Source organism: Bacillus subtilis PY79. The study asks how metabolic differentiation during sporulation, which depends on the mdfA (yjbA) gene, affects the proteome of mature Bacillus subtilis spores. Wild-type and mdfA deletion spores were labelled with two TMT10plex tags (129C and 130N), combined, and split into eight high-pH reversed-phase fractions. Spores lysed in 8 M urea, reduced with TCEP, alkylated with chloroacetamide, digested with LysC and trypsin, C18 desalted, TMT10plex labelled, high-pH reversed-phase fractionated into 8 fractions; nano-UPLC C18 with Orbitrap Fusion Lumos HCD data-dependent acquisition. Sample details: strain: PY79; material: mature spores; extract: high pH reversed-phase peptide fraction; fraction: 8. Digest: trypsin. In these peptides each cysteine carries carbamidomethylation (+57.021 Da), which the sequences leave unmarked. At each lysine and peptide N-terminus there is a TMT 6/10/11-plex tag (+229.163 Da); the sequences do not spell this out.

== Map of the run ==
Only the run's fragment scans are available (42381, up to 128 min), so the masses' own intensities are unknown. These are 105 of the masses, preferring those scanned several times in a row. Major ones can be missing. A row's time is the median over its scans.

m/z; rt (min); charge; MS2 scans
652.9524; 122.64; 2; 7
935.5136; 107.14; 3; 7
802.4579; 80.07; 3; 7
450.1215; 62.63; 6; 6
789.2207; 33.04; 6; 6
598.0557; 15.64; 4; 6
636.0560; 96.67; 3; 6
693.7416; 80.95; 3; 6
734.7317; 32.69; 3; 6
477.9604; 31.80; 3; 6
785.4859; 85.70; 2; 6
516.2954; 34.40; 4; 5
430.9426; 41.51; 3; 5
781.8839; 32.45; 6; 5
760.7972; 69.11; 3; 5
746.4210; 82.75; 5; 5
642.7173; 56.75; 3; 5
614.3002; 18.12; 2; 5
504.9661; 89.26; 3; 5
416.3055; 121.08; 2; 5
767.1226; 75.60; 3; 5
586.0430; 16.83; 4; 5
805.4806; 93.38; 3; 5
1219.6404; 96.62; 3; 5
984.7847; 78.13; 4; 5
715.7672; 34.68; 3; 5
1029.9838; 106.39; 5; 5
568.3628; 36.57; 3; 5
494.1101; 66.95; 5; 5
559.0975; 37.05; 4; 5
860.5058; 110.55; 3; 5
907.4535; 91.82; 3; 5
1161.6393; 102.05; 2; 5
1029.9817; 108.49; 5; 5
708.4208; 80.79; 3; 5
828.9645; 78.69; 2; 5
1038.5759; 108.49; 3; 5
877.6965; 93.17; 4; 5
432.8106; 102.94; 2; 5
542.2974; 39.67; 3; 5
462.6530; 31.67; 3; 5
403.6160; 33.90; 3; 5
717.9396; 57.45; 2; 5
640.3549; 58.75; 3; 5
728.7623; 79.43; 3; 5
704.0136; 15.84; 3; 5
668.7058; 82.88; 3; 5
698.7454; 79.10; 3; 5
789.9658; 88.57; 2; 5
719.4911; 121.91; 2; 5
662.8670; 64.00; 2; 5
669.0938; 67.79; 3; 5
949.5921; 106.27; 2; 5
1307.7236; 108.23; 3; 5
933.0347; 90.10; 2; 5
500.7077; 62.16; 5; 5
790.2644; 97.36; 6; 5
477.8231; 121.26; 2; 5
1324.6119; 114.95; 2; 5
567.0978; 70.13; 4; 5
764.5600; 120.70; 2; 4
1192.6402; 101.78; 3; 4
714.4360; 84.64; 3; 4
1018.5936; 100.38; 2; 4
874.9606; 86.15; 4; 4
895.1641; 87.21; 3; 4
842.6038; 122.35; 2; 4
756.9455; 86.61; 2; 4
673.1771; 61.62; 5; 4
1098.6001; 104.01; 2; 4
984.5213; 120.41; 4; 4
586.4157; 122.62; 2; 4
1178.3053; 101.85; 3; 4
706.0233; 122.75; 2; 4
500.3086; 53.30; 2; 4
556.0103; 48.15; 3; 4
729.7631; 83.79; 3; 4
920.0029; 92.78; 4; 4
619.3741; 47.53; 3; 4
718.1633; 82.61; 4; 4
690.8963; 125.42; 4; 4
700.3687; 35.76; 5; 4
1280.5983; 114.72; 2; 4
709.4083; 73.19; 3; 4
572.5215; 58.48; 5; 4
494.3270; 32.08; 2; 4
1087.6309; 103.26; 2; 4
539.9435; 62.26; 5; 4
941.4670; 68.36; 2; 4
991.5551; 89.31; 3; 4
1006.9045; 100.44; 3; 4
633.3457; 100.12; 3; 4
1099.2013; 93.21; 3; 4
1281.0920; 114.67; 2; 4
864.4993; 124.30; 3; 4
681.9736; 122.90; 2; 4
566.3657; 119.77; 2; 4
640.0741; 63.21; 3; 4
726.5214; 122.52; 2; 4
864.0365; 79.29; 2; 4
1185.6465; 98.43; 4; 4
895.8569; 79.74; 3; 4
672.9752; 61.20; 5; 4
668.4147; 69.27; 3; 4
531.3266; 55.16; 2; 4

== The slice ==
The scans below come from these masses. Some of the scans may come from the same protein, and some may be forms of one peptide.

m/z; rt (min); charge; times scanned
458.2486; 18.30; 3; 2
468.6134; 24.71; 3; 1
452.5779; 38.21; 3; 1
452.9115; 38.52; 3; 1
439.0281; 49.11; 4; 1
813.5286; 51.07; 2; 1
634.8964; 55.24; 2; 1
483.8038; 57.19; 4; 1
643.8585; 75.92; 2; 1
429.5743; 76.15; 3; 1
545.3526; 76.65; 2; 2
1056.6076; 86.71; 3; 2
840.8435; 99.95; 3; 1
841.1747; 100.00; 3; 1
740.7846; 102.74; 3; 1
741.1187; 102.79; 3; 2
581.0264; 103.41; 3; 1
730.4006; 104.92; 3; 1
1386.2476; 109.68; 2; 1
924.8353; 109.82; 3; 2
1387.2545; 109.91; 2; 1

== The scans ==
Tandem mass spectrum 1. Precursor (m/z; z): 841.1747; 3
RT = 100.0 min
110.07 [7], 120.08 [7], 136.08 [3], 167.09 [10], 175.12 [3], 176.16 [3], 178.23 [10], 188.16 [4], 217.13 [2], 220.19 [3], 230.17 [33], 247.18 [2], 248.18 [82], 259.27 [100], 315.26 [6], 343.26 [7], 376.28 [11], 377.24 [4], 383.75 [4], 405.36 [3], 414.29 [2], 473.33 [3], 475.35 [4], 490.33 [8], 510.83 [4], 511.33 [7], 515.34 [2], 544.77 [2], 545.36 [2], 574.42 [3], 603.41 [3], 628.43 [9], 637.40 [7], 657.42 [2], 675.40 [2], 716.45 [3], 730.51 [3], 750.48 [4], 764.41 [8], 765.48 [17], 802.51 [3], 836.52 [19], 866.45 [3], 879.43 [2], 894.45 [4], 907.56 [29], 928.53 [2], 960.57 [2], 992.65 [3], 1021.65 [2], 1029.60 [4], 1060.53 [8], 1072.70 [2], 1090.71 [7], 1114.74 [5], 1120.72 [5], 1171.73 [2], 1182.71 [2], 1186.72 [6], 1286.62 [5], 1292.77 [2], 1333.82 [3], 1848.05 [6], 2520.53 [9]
Annotated peaks:
376.28: y1 +K
475.35: y2 +V
574.42: y3 +V
730.51: y5 +GV
1333.82: y11
343.26: b1 +I
414.29: b2 +A
802.51: b5 +FLQ
1186.72: b8 +LRD
315.26: a1
120.08: immonium F
230.17: tag ion
Suggested sequence: IAFLQLRDGTGFIQGVVVK selected as M+2
Confidence in the match: highly likely

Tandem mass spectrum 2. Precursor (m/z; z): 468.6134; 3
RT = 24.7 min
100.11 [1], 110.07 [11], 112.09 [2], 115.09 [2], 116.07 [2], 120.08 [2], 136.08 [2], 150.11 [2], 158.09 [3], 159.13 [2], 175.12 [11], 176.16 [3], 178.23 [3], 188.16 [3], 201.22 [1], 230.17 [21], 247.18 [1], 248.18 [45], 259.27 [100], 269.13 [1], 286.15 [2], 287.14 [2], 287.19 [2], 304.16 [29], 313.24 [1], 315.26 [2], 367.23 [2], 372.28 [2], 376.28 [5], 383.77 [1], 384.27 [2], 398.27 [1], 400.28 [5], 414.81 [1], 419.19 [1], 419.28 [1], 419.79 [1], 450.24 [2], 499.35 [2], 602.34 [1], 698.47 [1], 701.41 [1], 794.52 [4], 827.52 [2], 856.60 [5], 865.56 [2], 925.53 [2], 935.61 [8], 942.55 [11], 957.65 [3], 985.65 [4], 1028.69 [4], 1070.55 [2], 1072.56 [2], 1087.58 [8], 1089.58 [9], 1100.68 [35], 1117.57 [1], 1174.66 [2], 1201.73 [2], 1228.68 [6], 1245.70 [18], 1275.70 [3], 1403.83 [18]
Annotated peaks:
175.12: y1 +R
304.16: y2 +E
419.19: y3 +D
287.19: b1 +G
400.28: b2 +I
499.35: b3 +V
856.60: b4 +K
985.65: b5 +E
1100.68: b6 +D
158.09: y1-17
286.15: y2-18
287.14: y2-17
372.28: a2
957.65: a5
1403.83: prec
602.34: internal-KED
701.41: internal-VKED
112.09: immonium R-17
230.17: tag ion
Suggested sequence: GIVKEDER
Confidence in the match: almost certain

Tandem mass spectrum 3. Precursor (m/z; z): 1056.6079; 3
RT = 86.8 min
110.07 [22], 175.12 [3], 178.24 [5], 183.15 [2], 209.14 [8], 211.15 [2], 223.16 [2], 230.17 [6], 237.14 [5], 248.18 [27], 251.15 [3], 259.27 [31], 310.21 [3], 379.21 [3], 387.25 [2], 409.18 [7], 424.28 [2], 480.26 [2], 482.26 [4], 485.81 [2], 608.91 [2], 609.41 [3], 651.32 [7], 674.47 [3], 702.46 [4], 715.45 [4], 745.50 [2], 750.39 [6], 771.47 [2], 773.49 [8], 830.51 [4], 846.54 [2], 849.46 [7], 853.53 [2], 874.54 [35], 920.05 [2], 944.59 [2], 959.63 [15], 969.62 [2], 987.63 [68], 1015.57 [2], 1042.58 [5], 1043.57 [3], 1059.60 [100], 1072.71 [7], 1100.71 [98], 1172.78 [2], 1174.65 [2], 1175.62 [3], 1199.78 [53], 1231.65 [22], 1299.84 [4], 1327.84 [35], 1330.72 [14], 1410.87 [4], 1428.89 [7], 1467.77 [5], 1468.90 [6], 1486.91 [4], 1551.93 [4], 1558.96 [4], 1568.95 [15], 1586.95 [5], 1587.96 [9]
Annotated peaks: no assignments
Suggested sequence: no confident match

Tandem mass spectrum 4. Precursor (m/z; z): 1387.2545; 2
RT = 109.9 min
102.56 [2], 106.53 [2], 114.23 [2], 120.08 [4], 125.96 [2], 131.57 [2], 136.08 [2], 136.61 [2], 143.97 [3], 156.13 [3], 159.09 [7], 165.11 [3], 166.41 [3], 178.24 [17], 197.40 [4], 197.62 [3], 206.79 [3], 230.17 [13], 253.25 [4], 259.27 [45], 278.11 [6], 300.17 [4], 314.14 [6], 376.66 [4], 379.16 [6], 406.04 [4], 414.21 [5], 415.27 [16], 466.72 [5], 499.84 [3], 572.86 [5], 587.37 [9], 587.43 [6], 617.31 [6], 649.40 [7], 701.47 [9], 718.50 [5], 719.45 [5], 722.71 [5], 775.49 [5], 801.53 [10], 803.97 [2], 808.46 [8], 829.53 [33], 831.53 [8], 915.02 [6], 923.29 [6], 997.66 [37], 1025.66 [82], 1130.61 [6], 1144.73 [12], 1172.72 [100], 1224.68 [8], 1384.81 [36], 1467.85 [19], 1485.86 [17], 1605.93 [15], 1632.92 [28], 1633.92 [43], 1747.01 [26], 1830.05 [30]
Annotated peaks:
587.43: b1 +K
701.47: b2 +N
829.53: b3 +Q
1025.66: b5 +PV
1172.72: b6 +F
1384.81: b8 +PD
1485.86: b9 +T
1632.92: b10 +F
1467.85: b9-18
915.02: b12-18^2+
801.53: a3
997.66: a5
1144.73: a6
278.11: internal-YN
300.17: internal-WL
314.14: internal-PDT
379.16: internal-TYN
414.21: internal-NWL
120.08: immonium F
136.08: immonium Y
159.09: immonium W
230.17: tag ion
1633.92: b10 13C
Suggested sequence: KNQPVFPDTFLTYNWLVSGS selected as M+2
Confidence in the match: about even

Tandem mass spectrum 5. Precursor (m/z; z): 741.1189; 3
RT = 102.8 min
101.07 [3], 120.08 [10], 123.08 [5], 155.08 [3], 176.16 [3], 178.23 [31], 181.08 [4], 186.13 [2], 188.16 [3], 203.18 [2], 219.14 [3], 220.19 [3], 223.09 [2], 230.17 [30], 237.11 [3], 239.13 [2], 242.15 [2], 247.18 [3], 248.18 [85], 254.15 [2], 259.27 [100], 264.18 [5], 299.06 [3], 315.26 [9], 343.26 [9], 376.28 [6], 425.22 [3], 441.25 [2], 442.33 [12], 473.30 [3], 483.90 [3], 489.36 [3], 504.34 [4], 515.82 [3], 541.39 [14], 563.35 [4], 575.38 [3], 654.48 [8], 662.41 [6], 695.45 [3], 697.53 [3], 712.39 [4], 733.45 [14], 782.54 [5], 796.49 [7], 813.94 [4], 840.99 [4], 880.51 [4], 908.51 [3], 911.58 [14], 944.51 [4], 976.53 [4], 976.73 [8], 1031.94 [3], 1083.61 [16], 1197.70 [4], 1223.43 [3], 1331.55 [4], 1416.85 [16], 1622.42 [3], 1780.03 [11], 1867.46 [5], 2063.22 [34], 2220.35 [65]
Annotated peaks:
695.45: y3 +YKR
796.49: y4 +T
1083.61: y7 +SAE
343.26: b1 +I
442.33: b2 +V
541.39: b3 +V
654.48: b4 +L
782.54: b5 +Q
911.58: b6 +E
908.51: y5-17
315.26: a1
2220.35: prec
230.17: tag ion
Suggested sequence: IVVLQELLSAETYKR selected as M+1
Confidence in the match: almost certain

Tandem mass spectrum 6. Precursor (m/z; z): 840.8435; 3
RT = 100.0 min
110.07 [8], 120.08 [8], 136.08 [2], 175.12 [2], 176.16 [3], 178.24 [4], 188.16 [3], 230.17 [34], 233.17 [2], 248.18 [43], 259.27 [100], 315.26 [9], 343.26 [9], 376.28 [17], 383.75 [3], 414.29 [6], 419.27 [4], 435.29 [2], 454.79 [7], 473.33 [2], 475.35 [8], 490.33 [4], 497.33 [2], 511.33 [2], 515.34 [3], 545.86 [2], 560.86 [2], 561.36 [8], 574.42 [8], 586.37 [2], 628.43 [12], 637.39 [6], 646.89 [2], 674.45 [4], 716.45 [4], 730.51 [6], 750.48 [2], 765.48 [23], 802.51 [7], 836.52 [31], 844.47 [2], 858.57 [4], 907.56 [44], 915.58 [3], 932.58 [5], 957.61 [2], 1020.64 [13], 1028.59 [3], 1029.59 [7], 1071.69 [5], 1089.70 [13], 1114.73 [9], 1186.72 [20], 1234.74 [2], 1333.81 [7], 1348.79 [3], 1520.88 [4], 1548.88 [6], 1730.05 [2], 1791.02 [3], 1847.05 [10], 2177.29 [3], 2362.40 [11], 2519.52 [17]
Annotated peaks:
376.28: y1 +K
475.35: y2 +V
574.42: y3 +V
730.51: y5 +GV
858.57: y6 +Q
1333.81: y11
2177.29: y18
343.26: b1 +I
414.29: b2 +A
561.36: b3 +F
674.45: b4 +L
802.51: b5 +Q
915.58: b6 +L
1071.69: b7 +R
1186.72: b8 +D
1548.88: b12
1847.05: b15 +IQG
315.26: a1
1520.88: a12
2519.52: prec
120.08: immonium F
230.17: tag ion
Suggested sequence: IAFLQLRDGTGFIQGVVVK selected as M+1
Confidence in the match: almost certain

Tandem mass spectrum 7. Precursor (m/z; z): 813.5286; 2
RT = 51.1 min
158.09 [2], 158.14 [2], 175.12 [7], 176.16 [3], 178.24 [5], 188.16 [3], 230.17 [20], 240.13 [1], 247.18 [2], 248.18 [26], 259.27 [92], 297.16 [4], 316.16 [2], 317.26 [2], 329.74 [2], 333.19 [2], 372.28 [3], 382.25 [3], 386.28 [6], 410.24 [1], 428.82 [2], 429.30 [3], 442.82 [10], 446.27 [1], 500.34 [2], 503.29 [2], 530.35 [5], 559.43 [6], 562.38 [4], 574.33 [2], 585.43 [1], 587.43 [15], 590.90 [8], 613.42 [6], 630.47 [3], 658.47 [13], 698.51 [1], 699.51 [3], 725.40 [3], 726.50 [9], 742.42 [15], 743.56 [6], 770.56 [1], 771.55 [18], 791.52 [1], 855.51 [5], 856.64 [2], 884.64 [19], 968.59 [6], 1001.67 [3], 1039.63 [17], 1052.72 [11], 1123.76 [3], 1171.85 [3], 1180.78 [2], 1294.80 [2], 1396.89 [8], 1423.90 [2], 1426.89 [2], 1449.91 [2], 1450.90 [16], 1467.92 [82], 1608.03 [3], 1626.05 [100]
Annotated peaks:
175.12: y1 +R
333.19: y3 +GT
446.27: y4 +L
503.29: y5 +G
574.33: y6 +A
742.42: y8 +PA
855.51: y9 +I
968.59: y10 +I
1039.63: y11 +A
587.43: b1 +K
658.47: b2 +A
771.55: b3 +I
884.64: b4 +I
1052.72: b6 +PA
1123.76: b7 +A
562.38: b7^2+
1180.78: b8 +G
590.90: b8^2+
158.09: y1-17
316.16: y3-17
725.40: y8-17
559.43: a1
630.47: a2
743.56: a3
856.64: a4
1626.05: prec
240.13: internal-PAA
297.16: internal-PAAG
410.24: internal-PAAGL
230.17: tag ion
Suggested sequence: KAIIPAAGLGTR
Confidence in the match: almost certain

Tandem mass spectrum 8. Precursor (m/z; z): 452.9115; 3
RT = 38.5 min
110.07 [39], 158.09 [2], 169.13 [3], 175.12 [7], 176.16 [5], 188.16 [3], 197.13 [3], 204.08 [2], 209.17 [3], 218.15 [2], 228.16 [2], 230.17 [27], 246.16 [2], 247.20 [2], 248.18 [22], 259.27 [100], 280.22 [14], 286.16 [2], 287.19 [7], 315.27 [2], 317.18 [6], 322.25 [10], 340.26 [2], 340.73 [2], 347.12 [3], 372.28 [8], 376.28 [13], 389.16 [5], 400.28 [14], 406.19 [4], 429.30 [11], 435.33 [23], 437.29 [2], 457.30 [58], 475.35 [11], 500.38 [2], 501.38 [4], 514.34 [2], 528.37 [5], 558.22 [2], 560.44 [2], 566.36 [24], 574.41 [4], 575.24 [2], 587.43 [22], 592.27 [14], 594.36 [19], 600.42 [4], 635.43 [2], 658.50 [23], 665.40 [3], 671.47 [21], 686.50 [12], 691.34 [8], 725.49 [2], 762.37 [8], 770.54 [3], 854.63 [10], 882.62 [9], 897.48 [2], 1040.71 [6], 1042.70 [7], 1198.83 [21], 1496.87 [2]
Annotated peaks:
175.12: y1 +R
246.16: y2 +A
406.19: y3 +C
592.27: y4 +W
691.34: y5 +V
762.37: y6 +A
287.19: b1 +G
400.28: b2 +L
457.30: b3 +G
594.36: b4 +H
665.40: b5 +A
158.09: y1-17
389.16: y3-17
575.24: y4-17
372.28: a2
429.30: a3
566.36: a4
110.07: immonium H
230.17: tag ion
Suggested sequence: GLGHAVWCAR selected as M+1
Confidence in the match: almost certain

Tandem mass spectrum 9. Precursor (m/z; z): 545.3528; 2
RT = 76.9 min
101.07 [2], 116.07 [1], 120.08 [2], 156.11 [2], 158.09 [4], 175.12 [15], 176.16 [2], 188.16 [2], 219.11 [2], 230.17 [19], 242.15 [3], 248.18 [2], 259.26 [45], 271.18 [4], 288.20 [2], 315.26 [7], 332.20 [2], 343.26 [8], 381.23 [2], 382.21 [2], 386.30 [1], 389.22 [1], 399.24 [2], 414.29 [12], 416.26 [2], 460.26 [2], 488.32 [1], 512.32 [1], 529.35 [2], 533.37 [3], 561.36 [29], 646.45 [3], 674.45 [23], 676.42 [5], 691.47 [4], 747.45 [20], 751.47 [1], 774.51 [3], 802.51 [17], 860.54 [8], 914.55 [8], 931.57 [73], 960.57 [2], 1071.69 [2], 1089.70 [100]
Annotated peaks:
175.12: y1 +R
288.20: y2 +L
416.26: y3 +Q
529.35: y4 +L
676.42: y5 +F
747.45: y6 +A
343.26: b1 +I
414.29: b2 +A
561.36: b3 +F
674.45: b4 +L
802.51: b5 +Q
158.09: y1-17
271.18: y2-17
399.24: y3-17
512.32: y4-17
315.26: a1
386.30: a2
533.37: a3
646.45: a4
774.51: a5
1089.70: prec
332.20: internal-AFL
389.22: internal-FLQ
460.26: internal-AFLQ
101.07: immonium Q
120.08: immonium F
230.17: tag ion
Suggested sequence: IAFLQLR
Confidence in the match: almost certain

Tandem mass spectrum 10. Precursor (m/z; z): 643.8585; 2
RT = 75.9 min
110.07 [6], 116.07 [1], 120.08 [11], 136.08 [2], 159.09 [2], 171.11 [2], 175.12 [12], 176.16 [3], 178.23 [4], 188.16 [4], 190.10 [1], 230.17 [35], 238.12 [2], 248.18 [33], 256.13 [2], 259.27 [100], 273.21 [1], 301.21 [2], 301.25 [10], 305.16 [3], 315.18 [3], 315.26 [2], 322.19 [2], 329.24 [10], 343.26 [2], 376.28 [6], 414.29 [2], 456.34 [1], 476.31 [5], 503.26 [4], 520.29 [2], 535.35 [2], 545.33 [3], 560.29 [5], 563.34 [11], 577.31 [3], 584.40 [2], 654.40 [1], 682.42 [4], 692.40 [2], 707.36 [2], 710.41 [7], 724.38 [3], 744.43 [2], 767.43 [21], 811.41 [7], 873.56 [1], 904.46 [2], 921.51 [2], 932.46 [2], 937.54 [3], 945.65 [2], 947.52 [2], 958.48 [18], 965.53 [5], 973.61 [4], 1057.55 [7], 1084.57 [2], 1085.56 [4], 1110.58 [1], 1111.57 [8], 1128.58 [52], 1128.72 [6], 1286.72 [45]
Annotated peaks:
175.12: y1 +R
322.19: y2 +F
520.29: y4 +PT
577.31: y5 +G
724.38: y6 +F
811.41: y7 +S
958.48: y8 +F
329.24: b1 +V
476.31: b2 +F
563.34: b3 +S
710.41: b4 +F
767.43: b5 +G
965.53: b7 +PT
305.16: y2-17
503.26: y4-17
560.29: y5-17
707.36: y6-17
545.33: b3-18
692.40: b4-18
947.52: b7-18
301.25: a1
535.35: a3
682.42: a4
937.54: a7
1286.72: prec
238.12: internal-GPT-18
256.13: internal-GPT
120.08: immonium F
230.17: tag ion
Suggested sequence: VFSFGPTFR
Confidence in the match: almost certain

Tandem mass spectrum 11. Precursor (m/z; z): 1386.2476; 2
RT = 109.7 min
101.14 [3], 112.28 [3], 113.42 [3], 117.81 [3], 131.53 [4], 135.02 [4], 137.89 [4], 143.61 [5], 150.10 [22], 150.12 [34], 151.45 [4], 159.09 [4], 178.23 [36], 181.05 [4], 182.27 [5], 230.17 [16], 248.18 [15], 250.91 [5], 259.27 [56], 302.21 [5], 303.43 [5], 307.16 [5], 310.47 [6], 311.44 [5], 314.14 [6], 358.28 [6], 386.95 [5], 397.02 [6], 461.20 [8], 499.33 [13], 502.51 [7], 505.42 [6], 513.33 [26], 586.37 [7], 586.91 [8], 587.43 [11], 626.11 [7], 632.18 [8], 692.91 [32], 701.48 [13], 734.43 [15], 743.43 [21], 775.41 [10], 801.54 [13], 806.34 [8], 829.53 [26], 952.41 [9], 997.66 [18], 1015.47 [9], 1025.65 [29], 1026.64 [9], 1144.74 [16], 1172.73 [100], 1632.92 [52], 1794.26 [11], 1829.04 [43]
Annotated peaks:
587.43: b1 +K
701.48: b2 +N
829.53: b3 +Q
1025.65: b5 +PV
1172.73: b6 +F
1632.92: b10
1829.04: b12-18
801.54: a3
997.66: a5
1144.74: a6
314.14: internal-PDT
461.20: internal-FPDT
159.09: immonium W
230.17: tag ion
Suggested sequence: KNQPVFPDTFLTYNWLVSGS
Confidence in the match: more likely than not

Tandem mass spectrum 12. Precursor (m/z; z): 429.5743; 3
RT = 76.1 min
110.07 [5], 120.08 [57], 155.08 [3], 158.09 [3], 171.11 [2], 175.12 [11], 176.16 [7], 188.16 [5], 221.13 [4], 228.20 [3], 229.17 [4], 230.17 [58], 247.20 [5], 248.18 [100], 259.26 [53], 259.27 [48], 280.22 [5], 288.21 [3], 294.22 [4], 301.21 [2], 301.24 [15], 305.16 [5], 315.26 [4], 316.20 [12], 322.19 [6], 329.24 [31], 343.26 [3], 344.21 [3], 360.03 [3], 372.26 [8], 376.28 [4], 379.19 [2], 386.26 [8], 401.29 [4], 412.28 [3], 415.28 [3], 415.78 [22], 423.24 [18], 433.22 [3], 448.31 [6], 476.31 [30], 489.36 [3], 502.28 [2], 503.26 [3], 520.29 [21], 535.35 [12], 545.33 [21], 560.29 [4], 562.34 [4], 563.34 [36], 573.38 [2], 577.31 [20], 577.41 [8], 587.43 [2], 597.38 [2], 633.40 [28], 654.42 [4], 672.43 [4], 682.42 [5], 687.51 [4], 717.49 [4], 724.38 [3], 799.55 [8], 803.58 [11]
The same neutral mass as scan 10, at another charge and at about the same time. Recurring here: scan 10's b1, b2, b3, y1, y2, y4, y5 and y6.
Annotated peaks:
175.12: y1 +R
322.19: y2 +F
423.24: y3 +T
520.29: y4 +P
577.31: y5 +G
724.38: y6 +F
329.24: b1 +V
476.31: b2 +F
563.34: b3 +S
158.09: y1-17
305.16: y2-17
502.28: y4-18
503.26: y4-17
560.29: y5-17
545.33: b3-18
301.24: a1
448.31: a2
535.35: a3
120.08: immonium F
230.17: tag ion
Suggested sequence: VFSFGPTFR
Confidence in the match: almost certain

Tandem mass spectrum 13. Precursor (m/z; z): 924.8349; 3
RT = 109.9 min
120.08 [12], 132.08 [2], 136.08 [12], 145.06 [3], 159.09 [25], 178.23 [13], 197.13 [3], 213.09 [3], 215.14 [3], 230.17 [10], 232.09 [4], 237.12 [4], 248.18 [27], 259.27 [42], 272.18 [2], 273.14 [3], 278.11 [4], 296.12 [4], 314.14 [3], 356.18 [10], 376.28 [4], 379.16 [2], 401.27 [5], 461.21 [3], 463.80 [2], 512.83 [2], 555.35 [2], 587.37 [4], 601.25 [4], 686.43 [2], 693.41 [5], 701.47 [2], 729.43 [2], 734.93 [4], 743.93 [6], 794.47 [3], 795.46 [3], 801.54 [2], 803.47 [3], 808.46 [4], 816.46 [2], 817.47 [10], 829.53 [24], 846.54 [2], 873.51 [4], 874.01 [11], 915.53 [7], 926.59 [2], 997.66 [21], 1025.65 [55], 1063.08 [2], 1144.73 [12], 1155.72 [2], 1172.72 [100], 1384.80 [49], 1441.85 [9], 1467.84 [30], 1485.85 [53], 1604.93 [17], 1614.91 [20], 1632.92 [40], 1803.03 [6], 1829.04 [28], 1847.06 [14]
Annotated peaks:
701.47: b2 +KN
829.53: b3 +Q
926.59: b4 +P
463.80: b4^2+
1025.65: b5 +V
1172.72: b6 +F
1384.80: b8 +PD
1485.85: b9 +T
1632.92: b10 +F
873.51: b11^2+ +L
1847.06: b12 +T
145.06: y2-18
232.09: y3-18
1467.84: b9-18
1614.91: b10-18
1829.04: b12-18
801.54: a3
997.66: a5
1144.73: a6
1604.93: a10
197.13: internal-PV
213.09: internal-PD
215.14: internal-LT
278.11: internal-YN
296.12: internal-PDT-18
314.14: internal-PDT
379.16: internal-TYN
461.21: internal-FPDT
120.08: immonium F
136.08: immonium Y
159.09: immonium W
230.17: tag ion
874.01: b11^2+ 13C
Suggested sequence: KNQPVFPDTFLTYNWLVSGS selected as M+1
Confidence in the match: highly likely
Competing matches: KNQPVFPDTFLTYN(deam)WLVSGS [less likely]
The extra dalton could be deamidation or an isotope peak.

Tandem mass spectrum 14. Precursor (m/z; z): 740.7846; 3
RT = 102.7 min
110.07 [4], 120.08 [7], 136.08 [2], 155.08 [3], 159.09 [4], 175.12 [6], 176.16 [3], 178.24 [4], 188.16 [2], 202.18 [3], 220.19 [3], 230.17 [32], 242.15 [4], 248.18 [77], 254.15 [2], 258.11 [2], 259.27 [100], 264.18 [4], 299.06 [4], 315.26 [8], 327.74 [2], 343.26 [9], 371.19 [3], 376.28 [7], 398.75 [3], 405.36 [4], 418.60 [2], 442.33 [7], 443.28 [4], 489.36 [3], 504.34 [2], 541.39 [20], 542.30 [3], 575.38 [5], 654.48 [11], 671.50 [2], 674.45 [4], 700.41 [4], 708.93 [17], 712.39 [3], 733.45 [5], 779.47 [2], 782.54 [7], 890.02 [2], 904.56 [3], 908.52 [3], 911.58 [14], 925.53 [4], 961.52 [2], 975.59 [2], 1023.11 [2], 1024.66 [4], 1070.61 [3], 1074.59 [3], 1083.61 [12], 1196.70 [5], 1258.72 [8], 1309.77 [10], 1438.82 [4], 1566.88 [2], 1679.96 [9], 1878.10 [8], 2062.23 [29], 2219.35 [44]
Annotated peaks:
175.12: y1 +R
398.75: y4^2+ +TYK
925.53: y5 +E
1083.61: y7 +SA
542.30: y7^2+
1196.70: y8 +L
1309.77: y9 +L
1438.82: y10 +E
1566.88: y11 +Q
1679.96: y12 +L
890.02: y13^2+ +V
1878.10: y14 +V
343.26: b1 +I
442.33: b2 +V
541.39: b3 +V
654.48: b4 +L
782.54: b5 +Q
911.58: b6 +E
1024.66: b7 +L
779.47: y4-17
908.52: y5-17
315.26: a1
371.19: internal-LQE
136.08: immonium Y
230.17: tag ion
Suggested sequence: IVVLQELLSAETYKR
Confidence in the match: almost certain

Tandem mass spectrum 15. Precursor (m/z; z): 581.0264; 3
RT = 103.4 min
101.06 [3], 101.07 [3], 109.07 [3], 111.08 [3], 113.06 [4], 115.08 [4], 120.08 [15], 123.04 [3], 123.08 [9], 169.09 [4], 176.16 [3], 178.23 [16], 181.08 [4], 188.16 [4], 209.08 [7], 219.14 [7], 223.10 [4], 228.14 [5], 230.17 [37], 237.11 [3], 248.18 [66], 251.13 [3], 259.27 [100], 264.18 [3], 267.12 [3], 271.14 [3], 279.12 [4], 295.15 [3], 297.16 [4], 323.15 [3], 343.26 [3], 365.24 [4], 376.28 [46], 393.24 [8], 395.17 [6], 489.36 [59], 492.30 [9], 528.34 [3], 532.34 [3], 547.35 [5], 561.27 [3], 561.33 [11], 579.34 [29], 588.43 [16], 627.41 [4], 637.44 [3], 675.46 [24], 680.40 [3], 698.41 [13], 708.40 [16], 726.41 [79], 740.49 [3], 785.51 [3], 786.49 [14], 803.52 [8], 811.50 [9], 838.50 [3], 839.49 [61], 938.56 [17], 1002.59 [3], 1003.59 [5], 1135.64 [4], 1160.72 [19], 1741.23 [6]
Annotated peaks:
376.28: y1 +K
489.36: y2 +L
588.43: y3 +V
675.46: y4 +S
803.52: y5 +Q
393.24: b1 +Y
492.30: b2 +V
579.34: b3 +S
726.41: b4 +F
839.49: b5 +I
938.56: b6 +V
785.51: y5-18
561.33: b3-18
708.40: b4-18
1135.64: b8-18
365.24: a1
698.41: a4
811.50: a5
228.14: internal-VQ
101.07: immonium Q
120.08: immonium F
230.17: tag ion
Suggested sequence: YVSFIVQSVLK
Confidence in the match: almost certain

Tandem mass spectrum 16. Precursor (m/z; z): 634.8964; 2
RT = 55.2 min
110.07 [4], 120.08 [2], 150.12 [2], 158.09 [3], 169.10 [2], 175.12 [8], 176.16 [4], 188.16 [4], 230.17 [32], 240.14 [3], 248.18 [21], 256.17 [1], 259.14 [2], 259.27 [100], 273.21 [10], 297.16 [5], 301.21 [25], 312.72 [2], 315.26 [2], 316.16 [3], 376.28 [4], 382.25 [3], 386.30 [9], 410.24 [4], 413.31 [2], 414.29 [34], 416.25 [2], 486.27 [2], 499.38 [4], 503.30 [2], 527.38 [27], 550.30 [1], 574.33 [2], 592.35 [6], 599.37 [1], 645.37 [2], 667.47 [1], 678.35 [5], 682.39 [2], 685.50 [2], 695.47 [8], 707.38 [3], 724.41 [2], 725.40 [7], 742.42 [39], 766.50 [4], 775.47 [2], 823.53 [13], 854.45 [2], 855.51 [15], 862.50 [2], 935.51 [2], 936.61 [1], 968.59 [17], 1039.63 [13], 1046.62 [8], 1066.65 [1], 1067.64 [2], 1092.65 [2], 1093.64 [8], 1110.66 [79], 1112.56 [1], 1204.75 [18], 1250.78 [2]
Relative to scan 7, the neutral mass is about 357.26 Da lighter. Recurring here: that scan's y1, y5, y6, y8, y9 and y10. Shifted by that mass: that scan's b2 to 301.21 (b1 here), b3 to 414.29 (b2 here), b4 to 527.38 (b3 here), b6 to 695.47 (b5 here), b7 to 766.50 (b6 here).
Annotated peaks:
175.12: y1 +R
503.30: y5
574.33: y6 +A
645.37: y7 +A
742.42: y8 +P
855.51: y9 +I
968.59: y10 +I
301.21: b1 +A
414.29: b2 +I
527.38: b3 +I
695.47: b5 +PA
766.50: b6 +A
823.53: b7 +G
936.61: b8 +L
158.09: y1-17
259.14: y2-17
316.16: y3-17
486.27: y5-17
724.41: y8-18
725.40: y8-17
273.21: a1
386.30: a2
499.38: a3
667.47: a5
240.14: internal-PAA
297.16: internal-PAAG
410.24: internal-PAAGL
230.17: tag ion
Suggested sequence: AIIPAAGLGTR
Confidence in the match: almost certain

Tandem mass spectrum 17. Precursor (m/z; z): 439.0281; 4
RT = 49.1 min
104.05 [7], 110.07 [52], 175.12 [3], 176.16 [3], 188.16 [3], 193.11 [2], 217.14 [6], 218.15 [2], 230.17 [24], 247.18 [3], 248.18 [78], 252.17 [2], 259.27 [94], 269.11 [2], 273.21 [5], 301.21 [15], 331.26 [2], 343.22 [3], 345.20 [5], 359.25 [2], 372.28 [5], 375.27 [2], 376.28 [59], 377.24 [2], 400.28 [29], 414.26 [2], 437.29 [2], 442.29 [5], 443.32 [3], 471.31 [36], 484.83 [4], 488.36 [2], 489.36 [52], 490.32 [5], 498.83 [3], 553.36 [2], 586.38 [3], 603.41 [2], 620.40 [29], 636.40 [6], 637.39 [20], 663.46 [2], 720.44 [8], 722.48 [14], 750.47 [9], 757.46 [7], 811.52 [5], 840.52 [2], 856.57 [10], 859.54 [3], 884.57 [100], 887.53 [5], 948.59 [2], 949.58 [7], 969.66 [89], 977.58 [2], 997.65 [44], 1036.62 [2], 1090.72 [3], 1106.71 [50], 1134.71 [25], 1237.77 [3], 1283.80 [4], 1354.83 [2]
Annotated peaks: no assignments
Suggested sequence: unknown

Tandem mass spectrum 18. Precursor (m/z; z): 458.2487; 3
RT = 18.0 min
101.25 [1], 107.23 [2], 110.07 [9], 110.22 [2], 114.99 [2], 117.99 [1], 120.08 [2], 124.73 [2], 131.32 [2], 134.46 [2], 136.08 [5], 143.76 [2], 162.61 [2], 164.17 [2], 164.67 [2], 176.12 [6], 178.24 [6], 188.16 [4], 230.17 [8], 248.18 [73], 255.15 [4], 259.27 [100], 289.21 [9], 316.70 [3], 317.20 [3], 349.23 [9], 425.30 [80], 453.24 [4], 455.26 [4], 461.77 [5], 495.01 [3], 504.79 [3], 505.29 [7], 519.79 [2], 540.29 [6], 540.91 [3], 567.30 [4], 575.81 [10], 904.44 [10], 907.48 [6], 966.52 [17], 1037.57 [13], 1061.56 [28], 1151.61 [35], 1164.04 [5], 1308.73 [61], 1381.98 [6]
Annotated peaks: no assignments
Suggested sequence: unidentified

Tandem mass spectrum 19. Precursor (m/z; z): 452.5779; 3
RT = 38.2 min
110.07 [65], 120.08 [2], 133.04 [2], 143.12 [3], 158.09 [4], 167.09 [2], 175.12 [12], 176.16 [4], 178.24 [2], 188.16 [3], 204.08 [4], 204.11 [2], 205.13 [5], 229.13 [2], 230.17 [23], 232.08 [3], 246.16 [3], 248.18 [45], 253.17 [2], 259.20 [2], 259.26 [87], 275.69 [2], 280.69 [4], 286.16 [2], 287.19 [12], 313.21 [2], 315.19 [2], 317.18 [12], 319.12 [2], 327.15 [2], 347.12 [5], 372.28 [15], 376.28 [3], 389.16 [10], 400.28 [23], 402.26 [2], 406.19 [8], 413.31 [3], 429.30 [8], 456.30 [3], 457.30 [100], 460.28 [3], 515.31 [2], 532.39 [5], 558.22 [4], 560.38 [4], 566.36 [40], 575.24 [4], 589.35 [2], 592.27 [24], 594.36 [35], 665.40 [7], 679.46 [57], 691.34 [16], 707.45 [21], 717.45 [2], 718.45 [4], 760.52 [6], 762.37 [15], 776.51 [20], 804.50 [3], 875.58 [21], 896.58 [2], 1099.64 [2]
Annotated peaks:
175.12: y1 +R
246.16: y2 +A
406.19: y3 +C
592.27: y4 +W
691.34: y5 +V
762.37: y6 +A
287.19: b1 +G
400.28: b2 +L
457.30: b3 +G
594.36: b4 +H
665.40: b5 +A
158.09: y1-17
229.13: y2-17
389.16: y3-17
575.24: y4-17
259.20: a1
372.28: a2
429.30: a3
566.36: a4
204.08: internal-CA-28
232.08: internal-CA
286.16: internal-VW
319.12: internal-WC-28
347.12: internal-WC
110.07: immonium H
133.04: immonium C(cam)
230.17: tag ion
Suggested sequence: GLGHAVWCAR
Confidence in the match: almost certain

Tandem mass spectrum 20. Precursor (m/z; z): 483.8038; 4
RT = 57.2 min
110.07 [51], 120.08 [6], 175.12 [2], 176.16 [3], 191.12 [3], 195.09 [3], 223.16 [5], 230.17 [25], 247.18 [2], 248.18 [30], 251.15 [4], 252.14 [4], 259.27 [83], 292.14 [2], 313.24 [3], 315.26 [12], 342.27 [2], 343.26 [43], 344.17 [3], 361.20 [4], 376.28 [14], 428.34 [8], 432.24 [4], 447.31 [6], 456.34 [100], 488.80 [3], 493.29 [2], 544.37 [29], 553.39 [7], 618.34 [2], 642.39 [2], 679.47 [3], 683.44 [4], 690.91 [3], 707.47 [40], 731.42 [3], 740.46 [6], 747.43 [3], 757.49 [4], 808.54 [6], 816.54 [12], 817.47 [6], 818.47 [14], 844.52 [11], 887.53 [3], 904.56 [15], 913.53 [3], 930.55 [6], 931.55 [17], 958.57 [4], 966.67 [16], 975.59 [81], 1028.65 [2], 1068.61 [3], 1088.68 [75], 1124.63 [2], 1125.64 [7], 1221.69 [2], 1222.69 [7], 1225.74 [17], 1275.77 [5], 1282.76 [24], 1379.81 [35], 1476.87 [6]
Annotated peaks:
376.28: y1 +K
447.31: y2 +A
544.37: y3 +P
757.49: y5 +GR
904.56: y6 +F
975.59: y7 +A
1088.68: y8 +L
1225.74: y9 +H
1282.76: y10 +G
1379.81: y11 +P
1476.87: y12 +P
343.26: b1 +I
456.34: b2 +I
553.39: b3 +P
707.47: b5 +PG
844.52: b6 +H
1028.65: b8 +LA
683.44: y4-17
740.46: y5-17
887.53: y6-17
958.57: y7-17
315.26: a1
428.34: a2
679.47: a5
816.54: a6
195.09: internal-GH
223.16: internal-HL-28
251.15: internal-HL
252.14: internal-PPG
292.14: internal-PGH
361.20: internal-FGR
432.24: internal-AFGR
110.07: immonium H
120.08: immonium F
230.17: tag ion
Suggested sequence: IIPPGHLAFGRPAK
Confidence in the match: almost certain

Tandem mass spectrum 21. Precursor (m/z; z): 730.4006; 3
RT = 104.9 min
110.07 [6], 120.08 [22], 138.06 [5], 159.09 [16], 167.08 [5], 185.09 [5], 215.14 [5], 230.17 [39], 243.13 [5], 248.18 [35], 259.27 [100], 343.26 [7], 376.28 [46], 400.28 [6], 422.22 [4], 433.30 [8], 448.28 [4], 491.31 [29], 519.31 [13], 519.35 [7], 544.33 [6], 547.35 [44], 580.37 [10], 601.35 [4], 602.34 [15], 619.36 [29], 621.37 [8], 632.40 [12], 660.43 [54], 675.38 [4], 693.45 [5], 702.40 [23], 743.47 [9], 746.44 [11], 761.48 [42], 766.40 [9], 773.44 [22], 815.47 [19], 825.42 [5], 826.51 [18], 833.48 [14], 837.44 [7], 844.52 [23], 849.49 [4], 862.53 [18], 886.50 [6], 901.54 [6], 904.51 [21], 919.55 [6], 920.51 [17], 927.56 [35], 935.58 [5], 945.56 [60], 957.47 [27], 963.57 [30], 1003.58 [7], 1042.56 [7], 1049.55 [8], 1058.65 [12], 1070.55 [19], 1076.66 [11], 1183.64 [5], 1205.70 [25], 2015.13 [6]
Annotated peaks:
376.28: y1 +K
491.31: y2 +D
619.36: y3 +Q
766.40: y4 +M(ox)
837.44: y5 +A
343.26: b1 +L
400.28: b2 +G
547.35: b3 +F
660.43: b4 +I
761.48: b5 +T
862.53: b6 +T
963.57: b7 +T
1076.66: b8 +L
1205.70: b9 +E
601.35: y3-18
602.34: y3-17
702.40: y4-64
773.44: y5-64
920.51: y6-64
1049.55: y7-64
743.47: b5-18
844.52: b6-18
945.56: b7-18
1058.65: b8-18
519.35: a3
935.58: a7
215.14: internal-IT
243.13: internal-LE
120.08: immonium F
230.17: tag ion
Suggested sequence: LGFITTTLEFAM(ox)QDK
Confidence in the match: almost certain

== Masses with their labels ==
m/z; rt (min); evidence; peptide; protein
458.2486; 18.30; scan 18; not assigned; -
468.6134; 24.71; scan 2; GIVKEDER; asnS
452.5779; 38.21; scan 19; GLGHAVWCAR; gtaB
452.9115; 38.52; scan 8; GLGHAVWCAR selected as M+1; gtaB
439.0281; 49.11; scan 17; not assigned; -
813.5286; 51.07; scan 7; KAIIPAAGLGTR; gtaB
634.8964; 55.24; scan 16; AIIPAAGLGTR; gtaB
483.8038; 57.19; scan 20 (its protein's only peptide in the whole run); IIPPGHLAFGRPAK; ytoA (rests on one peptide)
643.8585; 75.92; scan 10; VFSFGPTFR; asnS
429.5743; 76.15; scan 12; VFSFGPTFR; asnS
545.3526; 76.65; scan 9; IAFLQLR; asnS
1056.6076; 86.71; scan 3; not assigned; -
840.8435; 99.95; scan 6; IAFLQLRDGTGFIQGVVVK selected as M+1; asnS
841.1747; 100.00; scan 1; IAFLQLRDGTGFIQGVVVK selected as M+2; asnS
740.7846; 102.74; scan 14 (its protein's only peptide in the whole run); IVVLQELLSAETYKR; cse15 (rests on one peptide)
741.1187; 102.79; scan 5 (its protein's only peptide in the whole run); IVVLQELLSAETYKR selected as M+1; cse15 (rests on one peptide)
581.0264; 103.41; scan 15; YVSFIVQSVLK; asnS
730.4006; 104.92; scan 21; LGFITTTLEFAM(ox)QDK; gtaB
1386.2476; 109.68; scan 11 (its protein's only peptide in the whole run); KNQPVFPDTFLTYNWLVSGS (uncertain); yqeK, if the peptide is right (rests on one peptide)
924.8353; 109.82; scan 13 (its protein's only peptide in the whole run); KNQPVFPDTFLTYNWLVSGS selected as M+1; yqeK (rests on one peptide)
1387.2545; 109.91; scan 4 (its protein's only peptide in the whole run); KNQPVFPDTFLTYNWLVSGS selected as M+2 (uncertain); yqeK, if the peptide is right (rests on one peptide)

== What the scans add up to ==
- Scans 1, 2, 6, 9, 10, 12 and 15: 5 peptides of Asparagine--tRNA ligase (asnS, P39772). These scans cover residues 31-49, 73-80, 198-206 and 241-251 of its 430 residues.
- Scans 7, 8, 16, 19 and 21: 4 peptides of UTP--glucose-1-phosphate uridylyltransferase (gtaB, Q05852). These scans cover residues 6-17, 109-118 and 259-273 of its 292 residues.